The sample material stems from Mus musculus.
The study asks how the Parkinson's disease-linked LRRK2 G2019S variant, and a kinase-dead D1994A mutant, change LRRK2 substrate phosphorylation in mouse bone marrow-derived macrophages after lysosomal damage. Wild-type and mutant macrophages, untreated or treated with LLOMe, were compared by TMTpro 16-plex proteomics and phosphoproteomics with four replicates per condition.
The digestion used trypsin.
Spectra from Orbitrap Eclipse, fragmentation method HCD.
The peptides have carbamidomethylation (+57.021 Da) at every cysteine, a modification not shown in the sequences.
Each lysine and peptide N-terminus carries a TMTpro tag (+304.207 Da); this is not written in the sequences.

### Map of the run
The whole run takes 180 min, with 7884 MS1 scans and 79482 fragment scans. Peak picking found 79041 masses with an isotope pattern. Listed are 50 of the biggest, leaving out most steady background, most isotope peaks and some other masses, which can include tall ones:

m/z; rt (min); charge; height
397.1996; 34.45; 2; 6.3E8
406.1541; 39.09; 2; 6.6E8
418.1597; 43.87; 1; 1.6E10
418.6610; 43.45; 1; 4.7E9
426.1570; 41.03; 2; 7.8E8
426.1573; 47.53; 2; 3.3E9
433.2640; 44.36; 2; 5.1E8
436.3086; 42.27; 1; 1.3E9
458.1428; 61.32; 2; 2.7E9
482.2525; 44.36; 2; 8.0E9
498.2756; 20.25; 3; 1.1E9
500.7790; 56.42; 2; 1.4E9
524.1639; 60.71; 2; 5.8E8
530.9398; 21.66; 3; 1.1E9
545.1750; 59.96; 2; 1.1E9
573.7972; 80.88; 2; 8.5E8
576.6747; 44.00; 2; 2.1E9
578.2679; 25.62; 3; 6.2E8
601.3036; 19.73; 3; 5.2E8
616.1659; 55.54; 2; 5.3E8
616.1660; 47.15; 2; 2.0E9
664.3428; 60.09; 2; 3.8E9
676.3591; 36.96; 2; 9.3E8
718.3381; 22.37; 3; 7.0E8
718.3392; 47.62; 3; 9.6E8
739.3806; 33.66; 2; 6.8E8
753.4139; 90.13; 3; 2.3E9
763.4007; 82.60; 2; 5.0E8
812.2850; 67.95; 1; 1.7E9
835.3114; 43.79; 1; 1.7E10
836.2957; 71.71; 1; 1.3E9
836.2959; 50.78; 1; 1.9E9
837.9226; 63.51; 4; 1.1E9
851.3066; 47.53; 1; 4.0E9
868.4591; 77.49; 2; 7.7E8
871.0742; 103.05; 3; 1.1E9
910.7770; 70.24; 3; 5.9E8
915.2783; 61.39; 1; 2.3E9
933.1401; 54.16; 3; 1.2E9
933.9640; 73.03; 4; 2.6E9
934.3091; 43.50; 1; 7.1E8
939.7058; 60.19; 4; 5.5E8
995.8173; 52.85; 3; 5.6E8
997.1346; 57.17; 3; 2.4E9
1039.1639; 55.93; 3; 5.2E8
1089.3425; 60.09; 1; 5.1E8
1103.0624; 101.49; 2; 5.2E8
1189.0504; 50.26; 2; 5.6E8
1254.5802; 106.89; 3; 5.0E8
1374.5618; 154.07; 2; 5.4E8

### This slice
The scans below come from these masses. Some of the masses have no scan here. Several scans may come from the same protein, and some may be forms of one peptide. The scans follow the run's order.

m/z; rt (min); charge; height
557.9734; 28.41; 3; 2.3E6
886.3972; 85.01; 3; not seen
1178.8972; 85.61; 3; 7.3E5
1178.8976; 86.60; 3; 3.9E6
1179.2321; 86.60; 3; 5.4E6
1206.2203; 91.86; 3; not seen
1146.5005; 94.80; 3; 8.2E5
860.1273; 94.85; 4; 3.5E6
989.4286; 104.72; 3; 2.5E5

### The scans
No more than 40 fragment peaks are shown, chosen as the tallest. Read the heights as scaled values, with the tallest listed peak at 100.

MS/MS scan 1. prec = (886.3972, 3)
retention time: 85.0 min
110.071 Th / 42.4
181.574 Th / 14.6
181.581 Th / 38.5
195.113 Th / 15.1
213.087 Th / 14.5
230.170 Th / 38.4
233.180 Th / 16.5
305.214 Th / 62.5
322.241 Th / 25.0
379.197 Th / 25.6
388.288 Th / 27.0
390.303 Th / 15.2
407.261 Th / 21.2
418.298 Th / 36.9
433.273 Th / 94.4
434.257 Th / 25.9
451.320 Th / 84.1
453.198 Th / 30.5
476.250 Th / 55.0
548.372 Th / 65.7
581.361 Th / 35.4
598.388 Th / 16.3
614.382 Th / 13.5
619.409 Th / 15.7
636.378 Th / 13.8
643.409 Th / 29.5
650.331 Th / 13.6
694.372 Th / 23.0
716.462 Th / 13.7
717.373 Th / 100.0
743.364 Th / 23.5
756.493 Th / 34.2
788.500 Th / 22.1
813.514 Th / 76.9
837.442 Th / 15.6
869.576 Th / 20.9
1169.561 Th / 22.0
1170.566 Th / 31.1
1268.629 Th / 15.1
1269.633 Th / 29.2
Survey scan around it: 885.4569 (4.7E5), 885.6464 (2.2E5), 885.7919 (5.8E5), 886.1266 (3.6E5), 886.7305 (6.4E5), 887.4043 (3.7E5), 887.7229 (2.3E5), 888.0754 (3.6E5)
Candidate peptides:
1. QWVSEETCGDEDSLAREEGR (55%)
Fragment ions:
110.071 Th / 42.4 = ?
181.574 Th / 14.6 = ?
181.581 Th / 38.5 = ?
195.113 Th / 15.1 = ?
213.087 Th / 14.5 = ?
230.170 Th / 38.4 = ?
233.180 Th / 16.5 = ?
305.214 Th / 62.5 = intact tag
322.241 Th / 25.0 = ?
379.197 Th / 25.6 = ?
388.288 Th / 27.0 = ?
390.303 Th / 15.2 = ?
407.261 Th / 21.2 = ?
418.298 Th / 36.9 = ?
433.273 Th / 94.4 = b_1+
434.257 Th / 25.9 = ?
451.320 Th / 84.1 = ?
453.198 Th / 30.5 = ?
476.250 Th / 55.0 = ?
548.372 Th / 65.7 = ?
581.361 Th / 35.4 = ?
598.388 Th / 16.3 = ?
614.382 Th / 13.5 = ?
619.409 Th / 15.7 = ?
636.378 Th / 13.8 = ?
643.409 Th / 29.5 = ?
650.331 Th / 13.6 = ?
694.372 Th / 23.0 = ?
716.462 Th / 13.7 = ?
717.373 Th / 100.0 = y_6+
743.364 Th / 23.5 = ?
756.493 Th / 34.2 = ?
788.500 Th / 22.1 = ?
813.514 Th / 76.9 = ?
837.442 Th / 15.6 = ?
869.576 Th / 20.9 = ?
1169.561 Th / 22.0 = ?
1170.566 Th / 31.1 = ?
1268.629 Th / 15.1 = ?
1269.633 Th / 29.2 = ?

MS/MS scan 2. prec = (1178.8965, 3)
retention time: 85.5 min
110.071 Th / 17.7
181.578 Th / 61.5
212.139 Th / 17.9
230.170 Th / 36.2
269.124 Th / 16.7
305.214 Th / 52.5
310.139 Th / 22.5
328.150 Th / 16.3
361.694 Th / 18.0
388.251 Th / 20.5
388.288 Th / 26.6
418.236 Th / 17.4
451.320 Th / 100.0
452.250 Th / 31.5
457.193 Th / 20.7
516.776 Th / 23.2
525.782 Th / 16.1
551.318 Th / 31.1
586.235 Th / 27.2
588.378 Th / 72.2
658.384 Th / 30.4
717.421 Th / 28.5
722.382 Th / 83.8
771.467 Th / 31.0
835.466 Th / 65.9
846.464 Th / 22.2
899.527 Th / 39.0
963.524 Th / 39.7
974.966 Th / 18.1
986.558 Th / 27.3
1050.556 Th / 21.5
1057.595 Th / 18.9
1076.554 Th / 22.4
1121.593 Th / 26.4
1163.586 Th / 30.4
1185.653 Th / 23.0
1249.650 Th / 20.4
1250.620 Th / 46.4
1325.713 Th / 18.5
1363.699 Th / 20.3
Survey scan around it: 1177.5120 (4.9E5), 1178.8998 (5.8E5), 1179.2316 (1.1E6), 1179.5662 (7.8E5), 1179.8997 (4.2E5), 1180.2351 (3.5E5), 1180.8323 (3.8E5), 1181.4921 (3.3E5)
Candidate peptides:
1. M(+15.99)VGGGLQSAQAS(+79.97)VPTEEELSSTEEEHK (95%)
Fragment ions:
110.071 Th / 17.7 = imm H
181.578 Th / 61.5 = ?
212.139 Th / 17.9 = ?
230.170 Th / 36.2 = ?
269.124 Th / 16.7 = ?
305.214 Th / 52.5 = intact tag
310.139 Th / 22.5 = internal-PTE-H2O
328.150 Th / 16.3 = internal-PTE
361.694 Th / 18.0 = ?
388.251 Th / 20.5 = ?
388.288 Th / 26.6 = ?
418.236 Th / 17.4 = ?
451.320 Th / 100.0 = y_1+
452.250 Th / 31.5 = b_1+
457.193 Th / 20.7 = internal-PTEE
516.776 Th / 23.2 = ?
525.782 Th / 16.1 = ?
551.318 Th / 31.1 = b_2+
586.235 Th / 27.2 = internal-PTEEE
588.378 Th / 72.2 = y_2+
658.384 Th / 30.4 = b_5-CH4SO+
717.421 Th / 28.5 = y_3+
722.382 Th / 83.8 = b_5+
771.467 Th / 31.0 = b_6-CH4SO+
835.466 Th / 65.9 = b_6+
846.464 Th / 22.2 = y_4+
899.527 Th / 39.0 = b_7-CH4SO+
963.524 Th / 39.7 = b_7+
974.966 Th / 18.1 = y_14++
986.558 Th / 27.3 = b_8-CH4SO+
1050.556 Th / 21.5 = b_8+
1057.595 Th / 18.9 = b_9-CH4SO+
1076.554 Th / 22.4 = y_6+
1121.593 Th / 26.4 = b_9+
1163.586 Th / 30.4 = y_7+
1185.653 Th / 23.0 = b_10-CH4SO+
1249.650 Th / 20.4 = b_10+
1250.620 Th / 46.4 = y_8+
1325.713 Th / 18.5 = ?
1363.699 Th / 20.3 = y_9+

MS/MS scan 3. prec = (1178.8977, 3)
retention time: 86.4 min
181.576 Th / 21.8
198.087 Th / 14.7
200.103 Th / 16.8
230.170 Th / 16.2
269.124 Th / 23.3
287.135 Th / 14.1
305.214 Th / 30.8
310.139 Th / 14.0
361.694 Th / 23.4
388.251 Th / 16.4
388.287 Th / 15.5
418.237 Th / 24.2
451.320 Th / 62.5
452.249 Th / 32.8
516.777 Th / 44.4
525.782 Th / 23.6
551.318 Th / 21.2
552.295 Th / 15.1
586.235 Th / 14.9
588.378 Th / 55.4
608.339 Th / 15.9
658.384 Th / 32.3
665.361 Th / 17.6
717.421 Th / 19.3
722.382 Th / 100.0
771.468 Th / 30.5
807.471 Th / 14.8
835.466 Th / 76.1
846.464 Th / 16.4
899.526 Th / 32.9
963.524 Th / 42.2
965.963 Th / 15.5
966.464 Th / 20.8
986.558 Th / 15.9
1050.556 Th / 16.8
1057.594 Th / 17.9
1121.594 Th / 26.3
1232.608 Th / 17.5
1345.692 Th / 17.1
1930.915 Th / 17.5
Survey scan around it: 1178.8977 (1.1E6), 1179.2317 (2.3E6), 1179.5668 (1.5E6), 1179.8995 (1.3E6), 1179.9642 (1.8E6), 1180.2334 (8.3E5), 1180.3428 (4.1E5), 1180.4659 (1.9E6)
Candidate peptides:
1. M(+15.99)VGGGLQSAQASVPTEEELSS(+79.97)TEEEHK (45%)
2. M(+15.99)VGGGLQSAQASVPTEEELS(+79.97)STEEEHK (30%)
3. M(+15.99)VGGGLQSAQASVPTEEELSST(+79.97)EEEHK (20%)
Same sequence; the site is what is uncertain.
Fragment ions (best match):
181.576 Th / 21.8 = ?
198.087 Th / 14.7 = ?
200.103 Th / 16.8 = internal-AQ
230.170 Th / 16.2 = ?
269.124 Th / 23.3 = internal-QSA-H2O
287.135 Th / 14.1 = internal-QSA
305.214 Th / 30.8 = intact tag
310.139 Th / 14.0 = ?
361.694 Th / 23.4 = ?
388.251 Th / 16.4 = ?
388.287 Th / 15.5 = ?
418.237 Th / 24.2 = ?
451.320 Th / 62.5 = y_1+
452.249 Th / 32.8 = b_1+
516.777 Th / 44.4 = ?
525.782 Th / 23.6 = ?
551.318 Th / 21.2 = b_2+
552.295 Th / 15.1 = ?
586.235 Th / 14.9 = internal-PTEEE
588.378 Th / 55.4 = y_2+
608.339 Th / 15.9 = b_3+
658.384 Th / 32.3 = b_5-CH4SO+
665.361 Th / 17.6 = b_4+
717.421 Th / 19.3 = y_3+
722.382 Th / 100.0 = b_5+
771.468 Th / 30.5 = b_6-CH4SO+
807.471 Th / 14.8 = a_6+
835.466 Th / 76.1 = b_6+
846.464 Th / 16.4 = y_4+
899.526 Th / 32.9 = b_7-CH4SO+
963.524 Th / 42.2 = b_7+
965.963 Th / 15.5 = y_14-H3PO4++
966.464 Th / 20.8 = y_14-H3PO4++ iso1
986.558 Th / 15.9 = b_8-CH4SO+
1050.556 Th / 16.8 = b_8+
1057.594 Th / 17.9 = b_9-CH4SO+
1121.594 Th / 26.3 = b_9+
1232.608 Th / 17.5 = ?
1345.692 Th / 17.1 = y_9-H3PO4+
1930.915 Th / 17.5 = y_14-H3PO4+

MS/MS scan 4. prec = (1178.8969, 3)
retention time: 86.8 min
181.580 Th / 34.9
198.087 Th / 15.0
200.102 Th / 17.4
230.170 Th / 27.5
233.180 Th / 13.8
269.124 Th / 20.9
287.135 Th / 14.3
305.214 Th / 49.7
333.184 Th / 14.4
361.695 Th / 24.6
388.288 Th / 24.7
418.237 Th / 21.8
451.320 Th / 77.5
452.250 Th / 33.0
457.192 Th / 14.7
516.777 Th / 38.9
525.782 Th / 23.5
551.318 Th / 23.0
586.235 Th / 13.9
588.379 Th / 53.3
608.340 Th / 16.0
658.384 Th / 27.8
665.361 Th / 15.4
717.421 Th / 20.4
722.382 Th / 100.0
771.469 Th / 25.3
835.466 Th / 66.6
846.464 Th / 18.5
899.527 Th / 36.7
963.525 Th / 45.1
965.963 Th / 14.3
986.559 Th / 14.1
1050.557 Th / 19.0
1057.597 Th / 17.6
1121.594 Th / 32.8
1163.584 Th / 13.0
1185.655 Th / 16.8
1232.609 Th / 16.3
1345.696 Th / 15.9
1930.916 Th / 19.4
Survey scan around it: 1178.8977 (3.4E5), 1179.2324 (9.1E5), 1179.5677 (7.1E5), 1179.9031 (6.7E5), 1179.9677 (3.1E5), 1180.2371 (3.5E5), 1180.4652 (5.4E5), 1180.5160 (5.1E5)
The same precursor as scan 2. A modification may sit on another residue here, which would move the fragments between the two sites. Shared peaks include that scan's b_7+, b_8+, b_9+, y_1+, y_2+, y_3+, y_4+ and y_7+.
Candidate peptides:
1. M(+15.99)VGGGLQSAQASVPTEEELS(+79.97)STEEEHK (90%)
2. M(+15.99)VGGGLQSAQASVPTEEELSS(+79.97)TEEEHK (5%)
Same sequence; the site is what is uncertain.
Fragment ions (best match):
181.580 Th / 34.9 = ?
198.087 Th / 15.0 = ?
200.102 Th / 17.4 = internal-AQ
230.170 Th / 27.5 = ?
233.180 Th / 13.8 = ?
269.124 Th / 20.9 = internal-QSA-H2O
287.135 Th / 14.3 = internal-QSA
305.214 Th / 49.7 = intact tag
333.184 Th / 14.4 = ?
361.695 Th / 24.6 = ?
388.288 Th / 24.7 = ?
418.237 Th / 21.8 = ?
451.320 Th / 77.5 = y_1+
452.250 Th / 33.0 = b_1+
457.192 Th / 14.7 = internal-PTEE
516.777 Th / 38.9 = ?
525.782 Th / 23.5 = ?
551.318 Th / 23.0 = b_2+
586.235 Th / 13.9 = internal-PTEEE
588.379 Th / 53.3 = y_2+
608.340 Th / 16.0 = b_3+
658.384 Th / 27.8 = b_5-CH4SO+
665.361 Th / 15.4 = b_4+
717.421 Th / 20.4 = y_3+
722.382 Th / 100.0 = b_5+
771.469 Th / 25.3 = b_6-CH4SO+
835.466 Th / 66.6 = b_6+
846.464 Th / 18.5 = y_4+
899.527 Th / 36.7 = b_7-CH4SO+
963.525 Th / 45.1 = b_7+
965.963 Th / 14.3 = y_14-H3PO4++
986.559 Th / 14.1 = b_8-CH4SO+
1050.557 Th / 19.0 = b_8+
1057.597 Th / 17.6 = b_9-CH4SO+
1121.594 Th / 32.8 = b_9+
1163.584 Th / 13.0 = y_7+
1185.655 Th / 16.8 = b_10-CH4SO+
1232.609 Th / 16.3 = ?
1345.696 Th / 15.9 = y_9-H3PO4+
1930.916 Th / 19.4 = y_14-H3PO4+

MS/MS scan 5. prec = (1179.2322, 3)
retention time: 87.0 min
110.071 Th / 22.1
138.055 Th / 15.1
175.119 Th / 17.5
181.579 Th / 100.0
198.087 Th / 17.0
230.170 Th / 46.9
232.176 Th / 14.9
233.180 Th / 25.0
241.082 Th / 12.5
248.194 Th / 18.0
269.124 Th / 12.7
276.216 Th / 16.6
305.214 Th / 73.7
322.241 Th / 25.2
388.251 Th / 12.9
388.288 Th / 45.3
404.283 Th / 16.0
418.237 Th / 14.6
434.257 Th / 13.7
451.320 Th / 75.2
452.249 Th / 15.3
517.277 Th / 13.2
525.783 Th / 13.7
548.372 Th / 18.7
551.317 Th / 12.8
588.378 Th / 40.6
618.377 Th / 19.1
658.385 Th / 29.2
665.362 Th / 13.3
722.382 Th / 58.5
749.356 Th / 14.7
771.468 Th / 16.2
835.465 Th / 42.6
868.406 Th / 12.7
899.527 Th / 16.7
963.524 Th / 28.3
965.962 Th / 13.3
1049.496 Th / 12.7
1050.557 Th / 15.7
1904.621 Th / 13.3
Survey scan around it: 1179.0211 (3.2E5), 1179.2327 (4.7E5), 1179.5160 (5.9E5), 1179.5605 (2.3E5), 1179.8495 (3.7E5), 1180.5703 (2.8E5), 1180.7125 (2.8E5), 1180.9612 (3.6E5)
Candidate peptides:
1. M(+15.99)VGGGLQSAQASVPTEEELSS(+79.97)TEEEHK picked at isotope +1 (30%)
2. M(+15.99)VGGGLQSAQASVPTEEELS(+79.97)STEEEHK picked at isotope +1 (25%)
3. M(+15.99)VGGGLQSAQASVPTEEELSST(+79.97)EEEHK picked at isotope +1 (20%)
4. M(+15.99)VGGGLQSAQASVPT(+79.97)EEELSSTEEEHK picked at isotope +1 (10%)
Same sequence; the site is what is uncertain.
Fragment ions (best match):
110.071 Th / 22.1 = imm H
138.055 Th / 15.1 = ?
175.119 Th / 17.5 = ?
181.579 Th / 100.0 = ?
198.087 Th / 17.0 = ?
230.170 Th / 46.9 = ?
232.176 Th / 14.9 = ?
233.180 Th / 25.0 = ?
241.082 Th / 12.5 = ?
248.194 Th / 18.0 = ?
269.124 Th / 12.7 = ?
276.216 Th / 16.6 = ?
305.214 Th / 73.7 = intact tag
322.241 Th / 25.2 = ?
388.251 Th / 12.9 = ?
388.288 Th / 45.3 = ?
404.283 Th / 16.0 = ?
418.237 Th / 14.6 = ?
434.257 Th / 13.7 = ?
451.320 Th / 75.2 = y_1+
452.249 Th / 15.3 = b_1+
517.277 Th / 13.2 = ?
525.783 Th / 13.7 = ?
548.372 Th / 18.7 = ?
551.317 Th / 12.8 = b_2+
588.378 Th / 40.6 = y_2+
618.377 Th / 19.1 = ?
658.385 Th / 29.2 = b_5-CH4SO+
665.362 Th / 13.3 = b_4+
722.382 Th / 58.5 = b_5+
749.356 Th / 14.7 = ?
771.468 Th / 16.2 = b_6-CH4SO+
835.465 Th / 42.6 = b_6+
868.406 Th / 12.7 = ?
899.527 Th / 16.7 = b_7-CH4SO+
963.524 Th / 28.3 = b_7+
965.962 Th / 13.3 = y_14-H3PO4++
1049.496 Th / 12.7 = ?
1050.557 Th / 15.7 = b_8+
1904.621 Th / 13.3 = ?

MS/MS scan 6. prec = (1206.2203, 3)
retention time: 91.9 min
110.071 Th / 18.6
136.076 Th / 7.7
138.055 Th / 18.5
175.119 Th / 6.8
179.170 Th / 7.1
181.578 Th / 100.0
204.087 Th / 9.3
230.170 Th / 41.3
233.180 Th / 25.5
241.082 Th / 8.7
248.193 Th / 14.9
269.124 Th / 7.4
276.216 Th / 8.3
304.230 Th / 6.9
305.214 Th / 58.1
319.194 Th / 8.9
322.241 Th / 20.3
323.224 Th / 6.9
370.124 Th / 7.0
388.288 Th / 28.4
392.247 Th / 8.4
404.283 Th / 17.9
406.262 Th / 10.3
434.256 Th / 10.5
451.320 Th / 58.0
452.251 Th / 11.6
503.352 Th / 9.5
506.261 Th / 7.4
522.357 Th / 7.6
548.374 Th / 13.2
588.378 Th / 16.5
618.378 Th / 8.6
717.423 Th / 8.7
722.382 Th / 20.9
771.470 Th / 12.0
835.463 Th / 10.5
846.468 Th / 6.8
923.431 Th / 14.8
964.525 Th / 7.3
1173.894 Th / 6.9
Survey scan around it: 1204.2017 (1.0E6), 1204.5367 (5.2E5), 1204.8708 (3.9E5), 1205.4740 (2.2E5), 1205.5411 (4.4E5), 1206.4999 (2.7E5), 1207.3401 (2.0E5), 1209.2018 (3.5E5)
Candidate peptides:
1. M(+15.99)VGGGLQS(+79.97)AQASVPTEEELSS(+79.97)TEEEHK picked at isotope +2 (20%)
2. M(+15.99)VGGGLQS(+79.97)AQASVPTEEELS(+79.97)STEEEHK picked at isotope +2 (15%)
3. M(+15.99)VGGGLQS(+79.97)AQAS(+79.97)VPTEEELSSTEEEHK picked at isotope +2 (10%)
4. M(+15.99)VGGGLQS(+79.97)AQASVPTEEELSST(+79.97)EEEHK picked at isotope +2 (10%)
Same sequence; the site is what is uncertain.
Fragment ions (best match):
110.071 Th / 18.6 = imm H
136.076 Th / 7.7 = ?
138.055 Th / 18.5 = ?
175.119 Th / 6.8 = ?
179.170 Th / 7.1 = ?
181.578 Th / 100.0 = ?
204.087 Th / 9.3 = ?
230.170 Th / 41.3 = ?
233.180 Th / 25.5 = ?
241.082 Th / 8.7 = ?
248.193 Th / 14.9 = ?
269.124 Th / 7.4 = ?
276.216 Th / 8.3 = ?
304.230 Th / 6.9 = ?
305.214 Th / 58.1 = intact tag
319.194 Th / 8.9 = ?
322.241 Th / 20.3 = ?
323.224 Th / 6.9 = ?
370.124 Th / 7.0 = ?
388.288 Th / 28.4 = ?
392.247 Th / 8.4 = ?
404.283 Th / 17.9 = ?
406.262 Th / 10.3 = ?
434.256 Th / 10.5 = ?
451.320 Th / 58.0 = y_1+
452.251 Th / 11.6 = b_1+
503.352 Th / 9.5 = ?
506.261 Th / 7.4 = ?
522.357 Th / 7.6 = ?
548.374 Th / 13.2 = ?
588.378 Th / 16.5 = y_2+
618.378 Th / 8.6 = ?
717.423 Th / 8.7 = y_3+
722.382 Th / 20.9 = b_5+
771.470 Th / 12.0 = b_6-CH4SO+
835.463 Th / 10.5 = b_6+
846.468 Th / 6.8 = y_4+
923.431 Th / 14.8 = ?
964.525 Th / 7.3 = ?
1173.894 Th / 6.9 = ?

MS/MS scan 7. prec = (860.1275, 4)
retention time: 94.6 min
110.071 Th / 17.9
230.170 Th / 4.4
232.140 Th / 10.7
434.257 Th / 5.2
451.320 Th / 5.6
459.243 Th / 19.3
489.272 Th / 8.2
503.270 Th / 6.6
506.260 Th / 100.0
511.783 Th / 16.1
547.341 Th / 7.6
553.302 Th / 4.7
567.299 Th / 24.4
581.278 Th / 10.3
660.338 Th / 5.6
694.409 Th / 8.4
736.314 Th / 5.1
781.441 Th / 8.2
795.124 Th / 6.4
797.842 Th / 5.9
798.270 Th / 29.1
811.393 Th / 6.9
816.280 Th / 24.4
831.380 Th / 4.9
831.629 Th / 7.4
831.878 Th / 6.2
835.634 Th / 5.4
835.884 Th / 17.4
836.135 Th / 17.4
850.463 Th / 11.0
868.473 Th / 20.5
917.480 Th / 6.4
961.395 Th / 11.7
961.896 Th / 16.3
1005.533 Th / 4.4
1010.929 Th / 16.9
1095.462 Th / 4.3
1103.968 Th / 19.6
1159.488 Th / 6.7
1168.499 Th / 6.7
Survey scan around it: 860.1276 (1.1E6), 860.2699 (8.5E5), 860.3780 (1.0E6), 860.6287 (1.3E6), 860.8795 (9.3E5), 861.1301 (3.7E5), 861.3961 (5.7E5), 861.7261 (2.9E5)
Candidate peptides:
1. ELFSSHQWVS(+79.97)EETCGDEDSLAREEGR (95%)
Fragment ions:
110.071 Th / 17.9 = imm H
230.170 Th / 4.4 = ?
232.140 Th / 10.7 = y_2+
434.257 Th / 5.2 = b_1+
451.320 Th / 5.6 = ?
459.243 Th / 19.3 = y_8++
489.272 Th / 8.2 = ?
503.270 Th / 6.6 = b_6++
506.260 Th / 100.0 = ?
511.783 Th / 16.1 = ?
547.341 Th / 7.6 = b_2+
553.302 Th / 4.7 = ?
567.299 Th / 24.4 = b_7++
581.278 Th / 10.3 = y_10++
660.338 Th / 5.6 = b_8++
694.409 Th / 8.4 = b_3+
736.314 Th / 5.1 = ?
781.441 Th / 8.2 = b_4+
795.124 Th / 6.4 = ?
797.842 Th / 5.9 = y_14++
798.270 Th / 29.1 = ?
811.393 Th / 6.9 = ?
816.280 Th / 24.4 = ?
831.380 Th / 4.9 = ?
831.629 Th / 7.4 = ?
831.878 Th / 6.2 = ?
835.634 Th / 5.4 = precursor-H3PO4++++
835.884 Th / 17.4 = precursor-H3PO4++++ iso1
836.135 Th / 17.4 = precursor-H3PO4++++ iso2
850.463 Th / 11.0 = b_5-H2O+
868.473 Th / 20.5 = b_5+
917.480 Th / 6.4 = y_8+
961.395 Th / 11.7 = y_17-H3PO4++
961.896 Th / 16.3 = y_17-H3PO4++ iso1
1005.533 Th / 4.4 = b_6+
1010.929 Th / 16.9 = y_18-H3PO4++
1095.462 Th / 4.3 = ?
1103.968 Th / 19.6 = y_19-H3PO4++
1159.488 Th / 6.7 = ?
1168.499 Th / 6.7 = ?

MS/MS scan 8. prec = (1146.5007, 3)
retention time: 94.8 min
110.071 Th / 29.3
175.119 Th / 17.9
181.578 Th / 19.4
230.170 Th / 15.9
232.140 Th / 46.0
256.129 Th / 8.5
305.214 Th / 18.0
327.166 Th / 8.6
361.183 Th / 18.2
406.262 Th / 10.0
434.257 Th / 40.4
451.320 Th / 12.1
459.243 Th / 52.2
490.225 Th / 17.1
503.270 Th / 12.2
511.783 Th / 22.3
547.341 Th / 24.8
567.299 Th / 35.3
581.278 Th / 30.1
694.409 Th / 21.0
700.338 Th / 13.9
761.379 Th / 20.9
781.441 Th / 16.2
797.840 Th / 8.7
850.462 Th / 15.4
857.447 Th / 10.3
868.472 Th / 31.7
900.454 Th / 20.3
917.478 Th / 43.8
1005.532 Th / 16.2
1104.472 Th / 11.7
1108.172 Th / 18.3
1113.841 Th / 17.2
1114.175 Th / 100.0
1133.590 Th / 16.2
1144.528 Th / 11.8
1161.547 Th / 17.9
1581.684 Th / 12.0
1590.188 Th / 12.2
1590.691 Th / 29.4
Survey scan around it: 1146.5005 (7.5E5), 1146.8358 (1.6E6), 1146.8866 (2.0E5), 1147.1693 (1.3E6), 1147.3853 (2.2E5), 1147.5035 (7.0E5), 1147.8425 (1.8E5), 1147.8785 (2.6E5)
Same neutral mass as scan 7, in a different charge state and at about the same time. Recurring here: scan 7's b_6+, b_6++, b_7++, y_2+, y_8+, y_8++, y_10++ and y_14++.
Candidate peptides:
1. ELFSSHQWVS(+79.97)EETCGDEDSLAREEGR (95%)
Fragment ions:
110.071 Th / 29.3 = imm H
175.119 Th / 17.9 = y_1+
181.578 Th / 19.4 = ?
230.170 Th / 15.9 = ?
232.140 Th / 46.0 = y_2+
256.129 Th / 8.5 = ?
305.214 Th / 18.0 = intact tag
327.166 Th / 8.6 = ?
361.183 Th / 18.2 = y_3+
406.262 Th / 10.0 = a_1+
434.257 Th / 40.4 = b_1+
451.320 Th / 12.1 = ?
459.243 Th / 52.2 = y_8++
490.225 Th / 17.1 = y_4+
503.270 Th / 12.2 = b_6++
511.783 Th / 22.3 = ?
547.341 Th / 24.8 = b_2+
567.299 Th / 35.3 = b_7++
581.278 Th / 30.1 = y_10++
694.409 Th / 21.0 = b_3+
700.338 Th / 13.9 = y_6-NH3+
761.379 Th / 20.9 = ?
781.441 Th / 16.2 = b_4+
797.840 Th / 8.7 = y_14++
850.462 Th / 15.4 = b_5-H2O+
857.447 Th / 10.3 = ?
868.472 Th / 31.7 = b_5+
900.454 Th / 20.3 = y_8-NH3+
917.478 Th / 43.8 = y_8+
1005.532 Th / 16.2 = b_6+
1104.472 Th / 11.7 = ?
1108.172 Th / 18.3 = ?
1113.841 Th / 17.2 = precursor-H3PO4+++
1114.175 Th / 100.0 = ?
1133.590 Th / 16.2 = b_7+
1144.528 Th / 11.8 = y_10-NH3+
1161.547 Th / 17.9 = y_10+
1581.684 Th / 12.0 = ?
1590.188 Th / 12.2 = ?
1590.691 Th / 29.4 = ?

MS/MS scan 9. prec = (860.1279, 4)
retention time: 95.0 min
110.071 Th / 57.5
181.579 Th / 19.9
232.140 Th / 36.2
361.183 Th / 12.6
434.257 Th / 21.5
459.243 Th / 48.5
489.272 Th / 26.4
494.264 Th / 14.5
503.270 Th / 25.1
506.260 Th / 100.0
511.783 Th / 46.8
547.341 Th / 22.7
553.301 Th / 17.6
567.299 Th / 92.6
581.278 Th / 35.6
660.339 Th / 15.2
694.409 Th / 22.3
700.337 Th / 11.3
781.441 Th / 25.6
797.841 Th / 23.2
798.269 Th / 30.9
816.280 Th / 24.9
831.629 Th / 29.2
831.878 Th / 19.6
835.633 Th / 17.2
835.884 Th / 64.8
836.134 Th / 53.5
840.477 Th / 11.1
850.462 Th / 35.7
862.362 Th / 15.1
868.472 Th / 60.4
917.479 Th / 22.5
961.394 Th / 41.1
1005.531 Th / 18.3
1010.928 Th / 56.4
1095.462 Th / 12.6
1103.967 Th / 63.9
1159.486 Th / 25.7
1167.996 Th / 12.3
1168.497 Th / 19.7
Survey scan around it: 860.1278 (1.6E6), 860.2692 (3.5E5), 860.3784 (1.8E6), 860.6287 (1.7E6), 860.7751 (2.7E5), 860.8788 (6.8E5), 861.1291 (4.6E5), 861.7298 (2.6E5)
The same precursor as scan 7 and at about the same time. The peaks in common include that scan's b_6++, b_7++, b_8++, y_2+, y_8+, y_8++, y_10++ and y_14++.
Candidate peptides:
1. ELFSSHQWVS(+79.97)EETCGDEDSLAREEGR (98%)
Fragment ions:
110.071 Th / 57.5 = imm H
181.579 Th / 19.9 = ?
232.140 Th / 36.2 = y_2+
361.183 Th / 12.6 = y_3+
434.257 Th / 21.5 = b_1+
459.243 Th / 48.5 = y_8++
489.272 Th / 26.4 = ?
494.264 Th / 14.5 = b_6-H2O++
503.270 Th / 25.1 = b_6++
506.260 Th / 100.0 = ?
511.783 Th / 46.8 = ?
547.341 Th / 22.7 = b_2+
553.301 Th / 17.6 = ?
567.299 Th / 92.6 = b_7++
581.278 Th / 35.6 = y_10++
660.339 Th / 15.2 = b_8++
694.409 Th / 22.3 = b_3+
700.337 Th / 11.3 = y_6-NH3+
781.441 Th / 25.6 = b_4+
797.841 Th / 23.2 = y_14++
798.269 Th / 30.9 = ?
816.280 Th / 24.9 = ?
831.629 Th / 29.2 = ?
831.878 Th / 19.6 = ?
835.633 Th / 17.2 = precursor-H3PO4++++
835.884 Th / 64.8 = precursor-H3PO4++++ iso1
836.134 Th / 53.5 = precursor-H3PO4++++ iso2
840.477 Th / 11.1 = a_5+
850.462 Th / 35.7 = b_5-H2O+
862.362 Th / 15.1 = y_15++
868.472 Th / 60.4 = b_5+
917.479 Th / 22.5 = y_8+
961.394 Th / 41.1 = y_17-H3PO4++
1005.531 Th / 18.3 = b_6+
1010.928 Th / 56.4 = y_18-H3PO4++
1095.462 Th / 12.6 = ?
1103.967 Th / 63.9 = y_19-H3PO4++
1159.486 Th / 25.7 = ?
1167.996 Th / 12.3 = y_20-H3PO4++
1168.497 Th / 19.7 = y_20-H3PO4++ iso1

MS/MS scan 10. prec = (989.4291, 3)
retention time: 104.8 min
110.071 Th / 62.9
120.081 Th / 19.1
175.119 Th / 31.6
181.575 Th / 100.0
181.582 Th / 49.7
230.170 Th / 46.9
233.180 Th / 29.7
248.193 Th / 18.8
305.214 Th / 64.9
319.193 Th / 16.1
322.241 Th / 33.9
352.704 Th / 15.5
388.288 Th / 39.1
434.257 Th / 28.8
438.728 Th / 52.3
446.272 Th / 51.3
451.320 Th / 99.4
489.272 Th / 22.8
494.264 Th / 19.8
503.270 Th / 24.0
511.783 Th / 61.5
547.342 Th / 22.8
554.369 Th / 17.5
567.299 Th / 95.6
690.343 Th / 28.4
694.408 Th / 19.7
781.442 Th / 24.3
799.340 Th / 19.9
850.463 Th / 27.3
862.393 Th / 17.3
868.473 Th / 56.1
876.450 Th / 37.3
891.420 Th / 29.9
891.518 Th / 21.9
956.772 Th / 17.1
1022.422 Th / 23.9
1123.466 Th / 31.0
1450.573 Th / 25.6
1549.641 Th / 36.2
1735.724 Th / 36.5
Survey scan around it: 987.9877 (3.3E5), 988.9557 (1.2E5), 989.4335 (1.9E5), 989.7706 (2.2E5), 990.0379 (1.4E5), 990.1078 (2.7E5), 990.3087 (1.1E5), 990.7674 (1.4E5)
Relative to scan 8, this peptide measures about 471.21 Da lighter. The peaks in common include that scan's b_1+, b_2+, b_3+, b_4+, b_5+, b_6++, b_7++ and y_1+. Shifted by that mass: scan 8's y_8+ to 446.272 (y_4+ here), y_10+ to 690.343 (y_6+ here).
Candidate peptides:
1. ELFSSHQWVS(+79.97)EETCGDEDSLAR (95%)
2. ELFSSHQWVSEET(+79.97)CGDEDSLAR (5%)
Same sequence; the site is what is uncertain.
Fragment ions (best match):
110.071 Th / 62.9 = imm H
120.081 Th / 19.1 = imm F
175.119 Th / 31.6 = y_1+
181.575 Th / 100.0 = ?
181.582 Th / 49.7 = ?
230.170 Th / 46.9 = ?
233.180 Th / 29.7 = ?
248.193 Th / 18.8 = ?
305.214 Th / 64.9 = intact tag
319.193 Th / 16.1 = ?
322.241 Th / 33.9 = ?
352.704 Th / 15.5 = ?
388.288 Th / 39.1 = ?
434.257 Th / 28.8 = b_1+
438.728 Th / 52.3 = ?
446.272 Th / 51.3 = y_4+
451.320 Th / 99.4 = ?
489.272 Th / 22.8 = ?
494.264 Th / 19.8 = b_6-H2O++
503.270 Th / 24.0 = b_6++
511.783 Th / 61.5 = ?
547.342 Th / 22.8 = b_2+
554.369 Th / 17.5 = ?
567.299 Th / 95.6 = b_7++
690.343 Th / 28.4 = y_6+
694.408 Th / 19.7 = b_3+
781.442 Th / 24.3 = b_4+
799.340 Th / 19.9 = ?
850.463 Th / 27.3 = b_5-H2O+
862.393 Th / 17.3 = y_8+
868.473 Th / 56.1 = b_5+
876.450 Th / 37.3 = ?
891.420 Th / 29.9 = ?
891.518 Th / 21.9 = ?
956.772 Th / 17.1 = precursor-H3PO4+++
1022.422 Th / 23.9 = y_9+
1123.466 Th / 31.0 = y_10+
1450.573 Th / 25.6 = y_13-H3PO4+
1549.641 Th / 36.2 = y_14-H3PO4+
1735.724 Th / 36.5 = y_15-H3PO4+

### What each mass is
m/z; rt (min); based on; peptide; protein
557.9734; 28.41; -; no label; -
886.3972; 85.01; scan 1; QWVSEETCGDEDSLAREEGR (uncertain); Ptpn1, if the peptide is right
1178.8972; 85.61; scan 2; M(+15.99)VGGGLQSAQAS(+79.97)VPTEEELSSTEEEHK; Ptpn1
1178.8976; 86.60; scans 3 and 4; M(+15.99)VGGGLQSAQASVPTEEELS(+79.97)STEEEHK (site uncertain); Ptpn1
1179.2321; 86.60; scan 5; M(+15.99)VGGGLQSAQASVPTEEELSS(+79.97)TEEEHK picked at isotope +1 (site uncertain); Ptpn1
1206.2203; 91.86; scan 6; M(+15.99)VGGGLQS(+79.97)AQASVPTEEELSS(+79.97)TEEEHK picked at isotope +2 (only a guess); Ptpn1, if the peptide is right
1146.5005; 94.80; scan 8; ELFSSHQWVS(+79.97)EETCGDEDSLAREEGR; Ptpn1
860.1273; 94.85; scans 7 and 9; ELFSSHQWVS(+79.97)EETCGDEDSLAREEGR; Ptpn1
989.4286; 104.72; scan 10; ELFSSHQWVS(+79.97)EETCGDEDSLAR (site uncertain); Ptpn1

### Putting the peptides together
- Scans 2, 3, 4, 5, 7, 8, 9 and 10: 3 peptides of Tyrosine-protein phosphatase non-receptor type 1 (Ptpn1, P35821). These scans cover residues 326-351 and 373-399 of its 432 residues. Scans 1 and 6 may belong here too.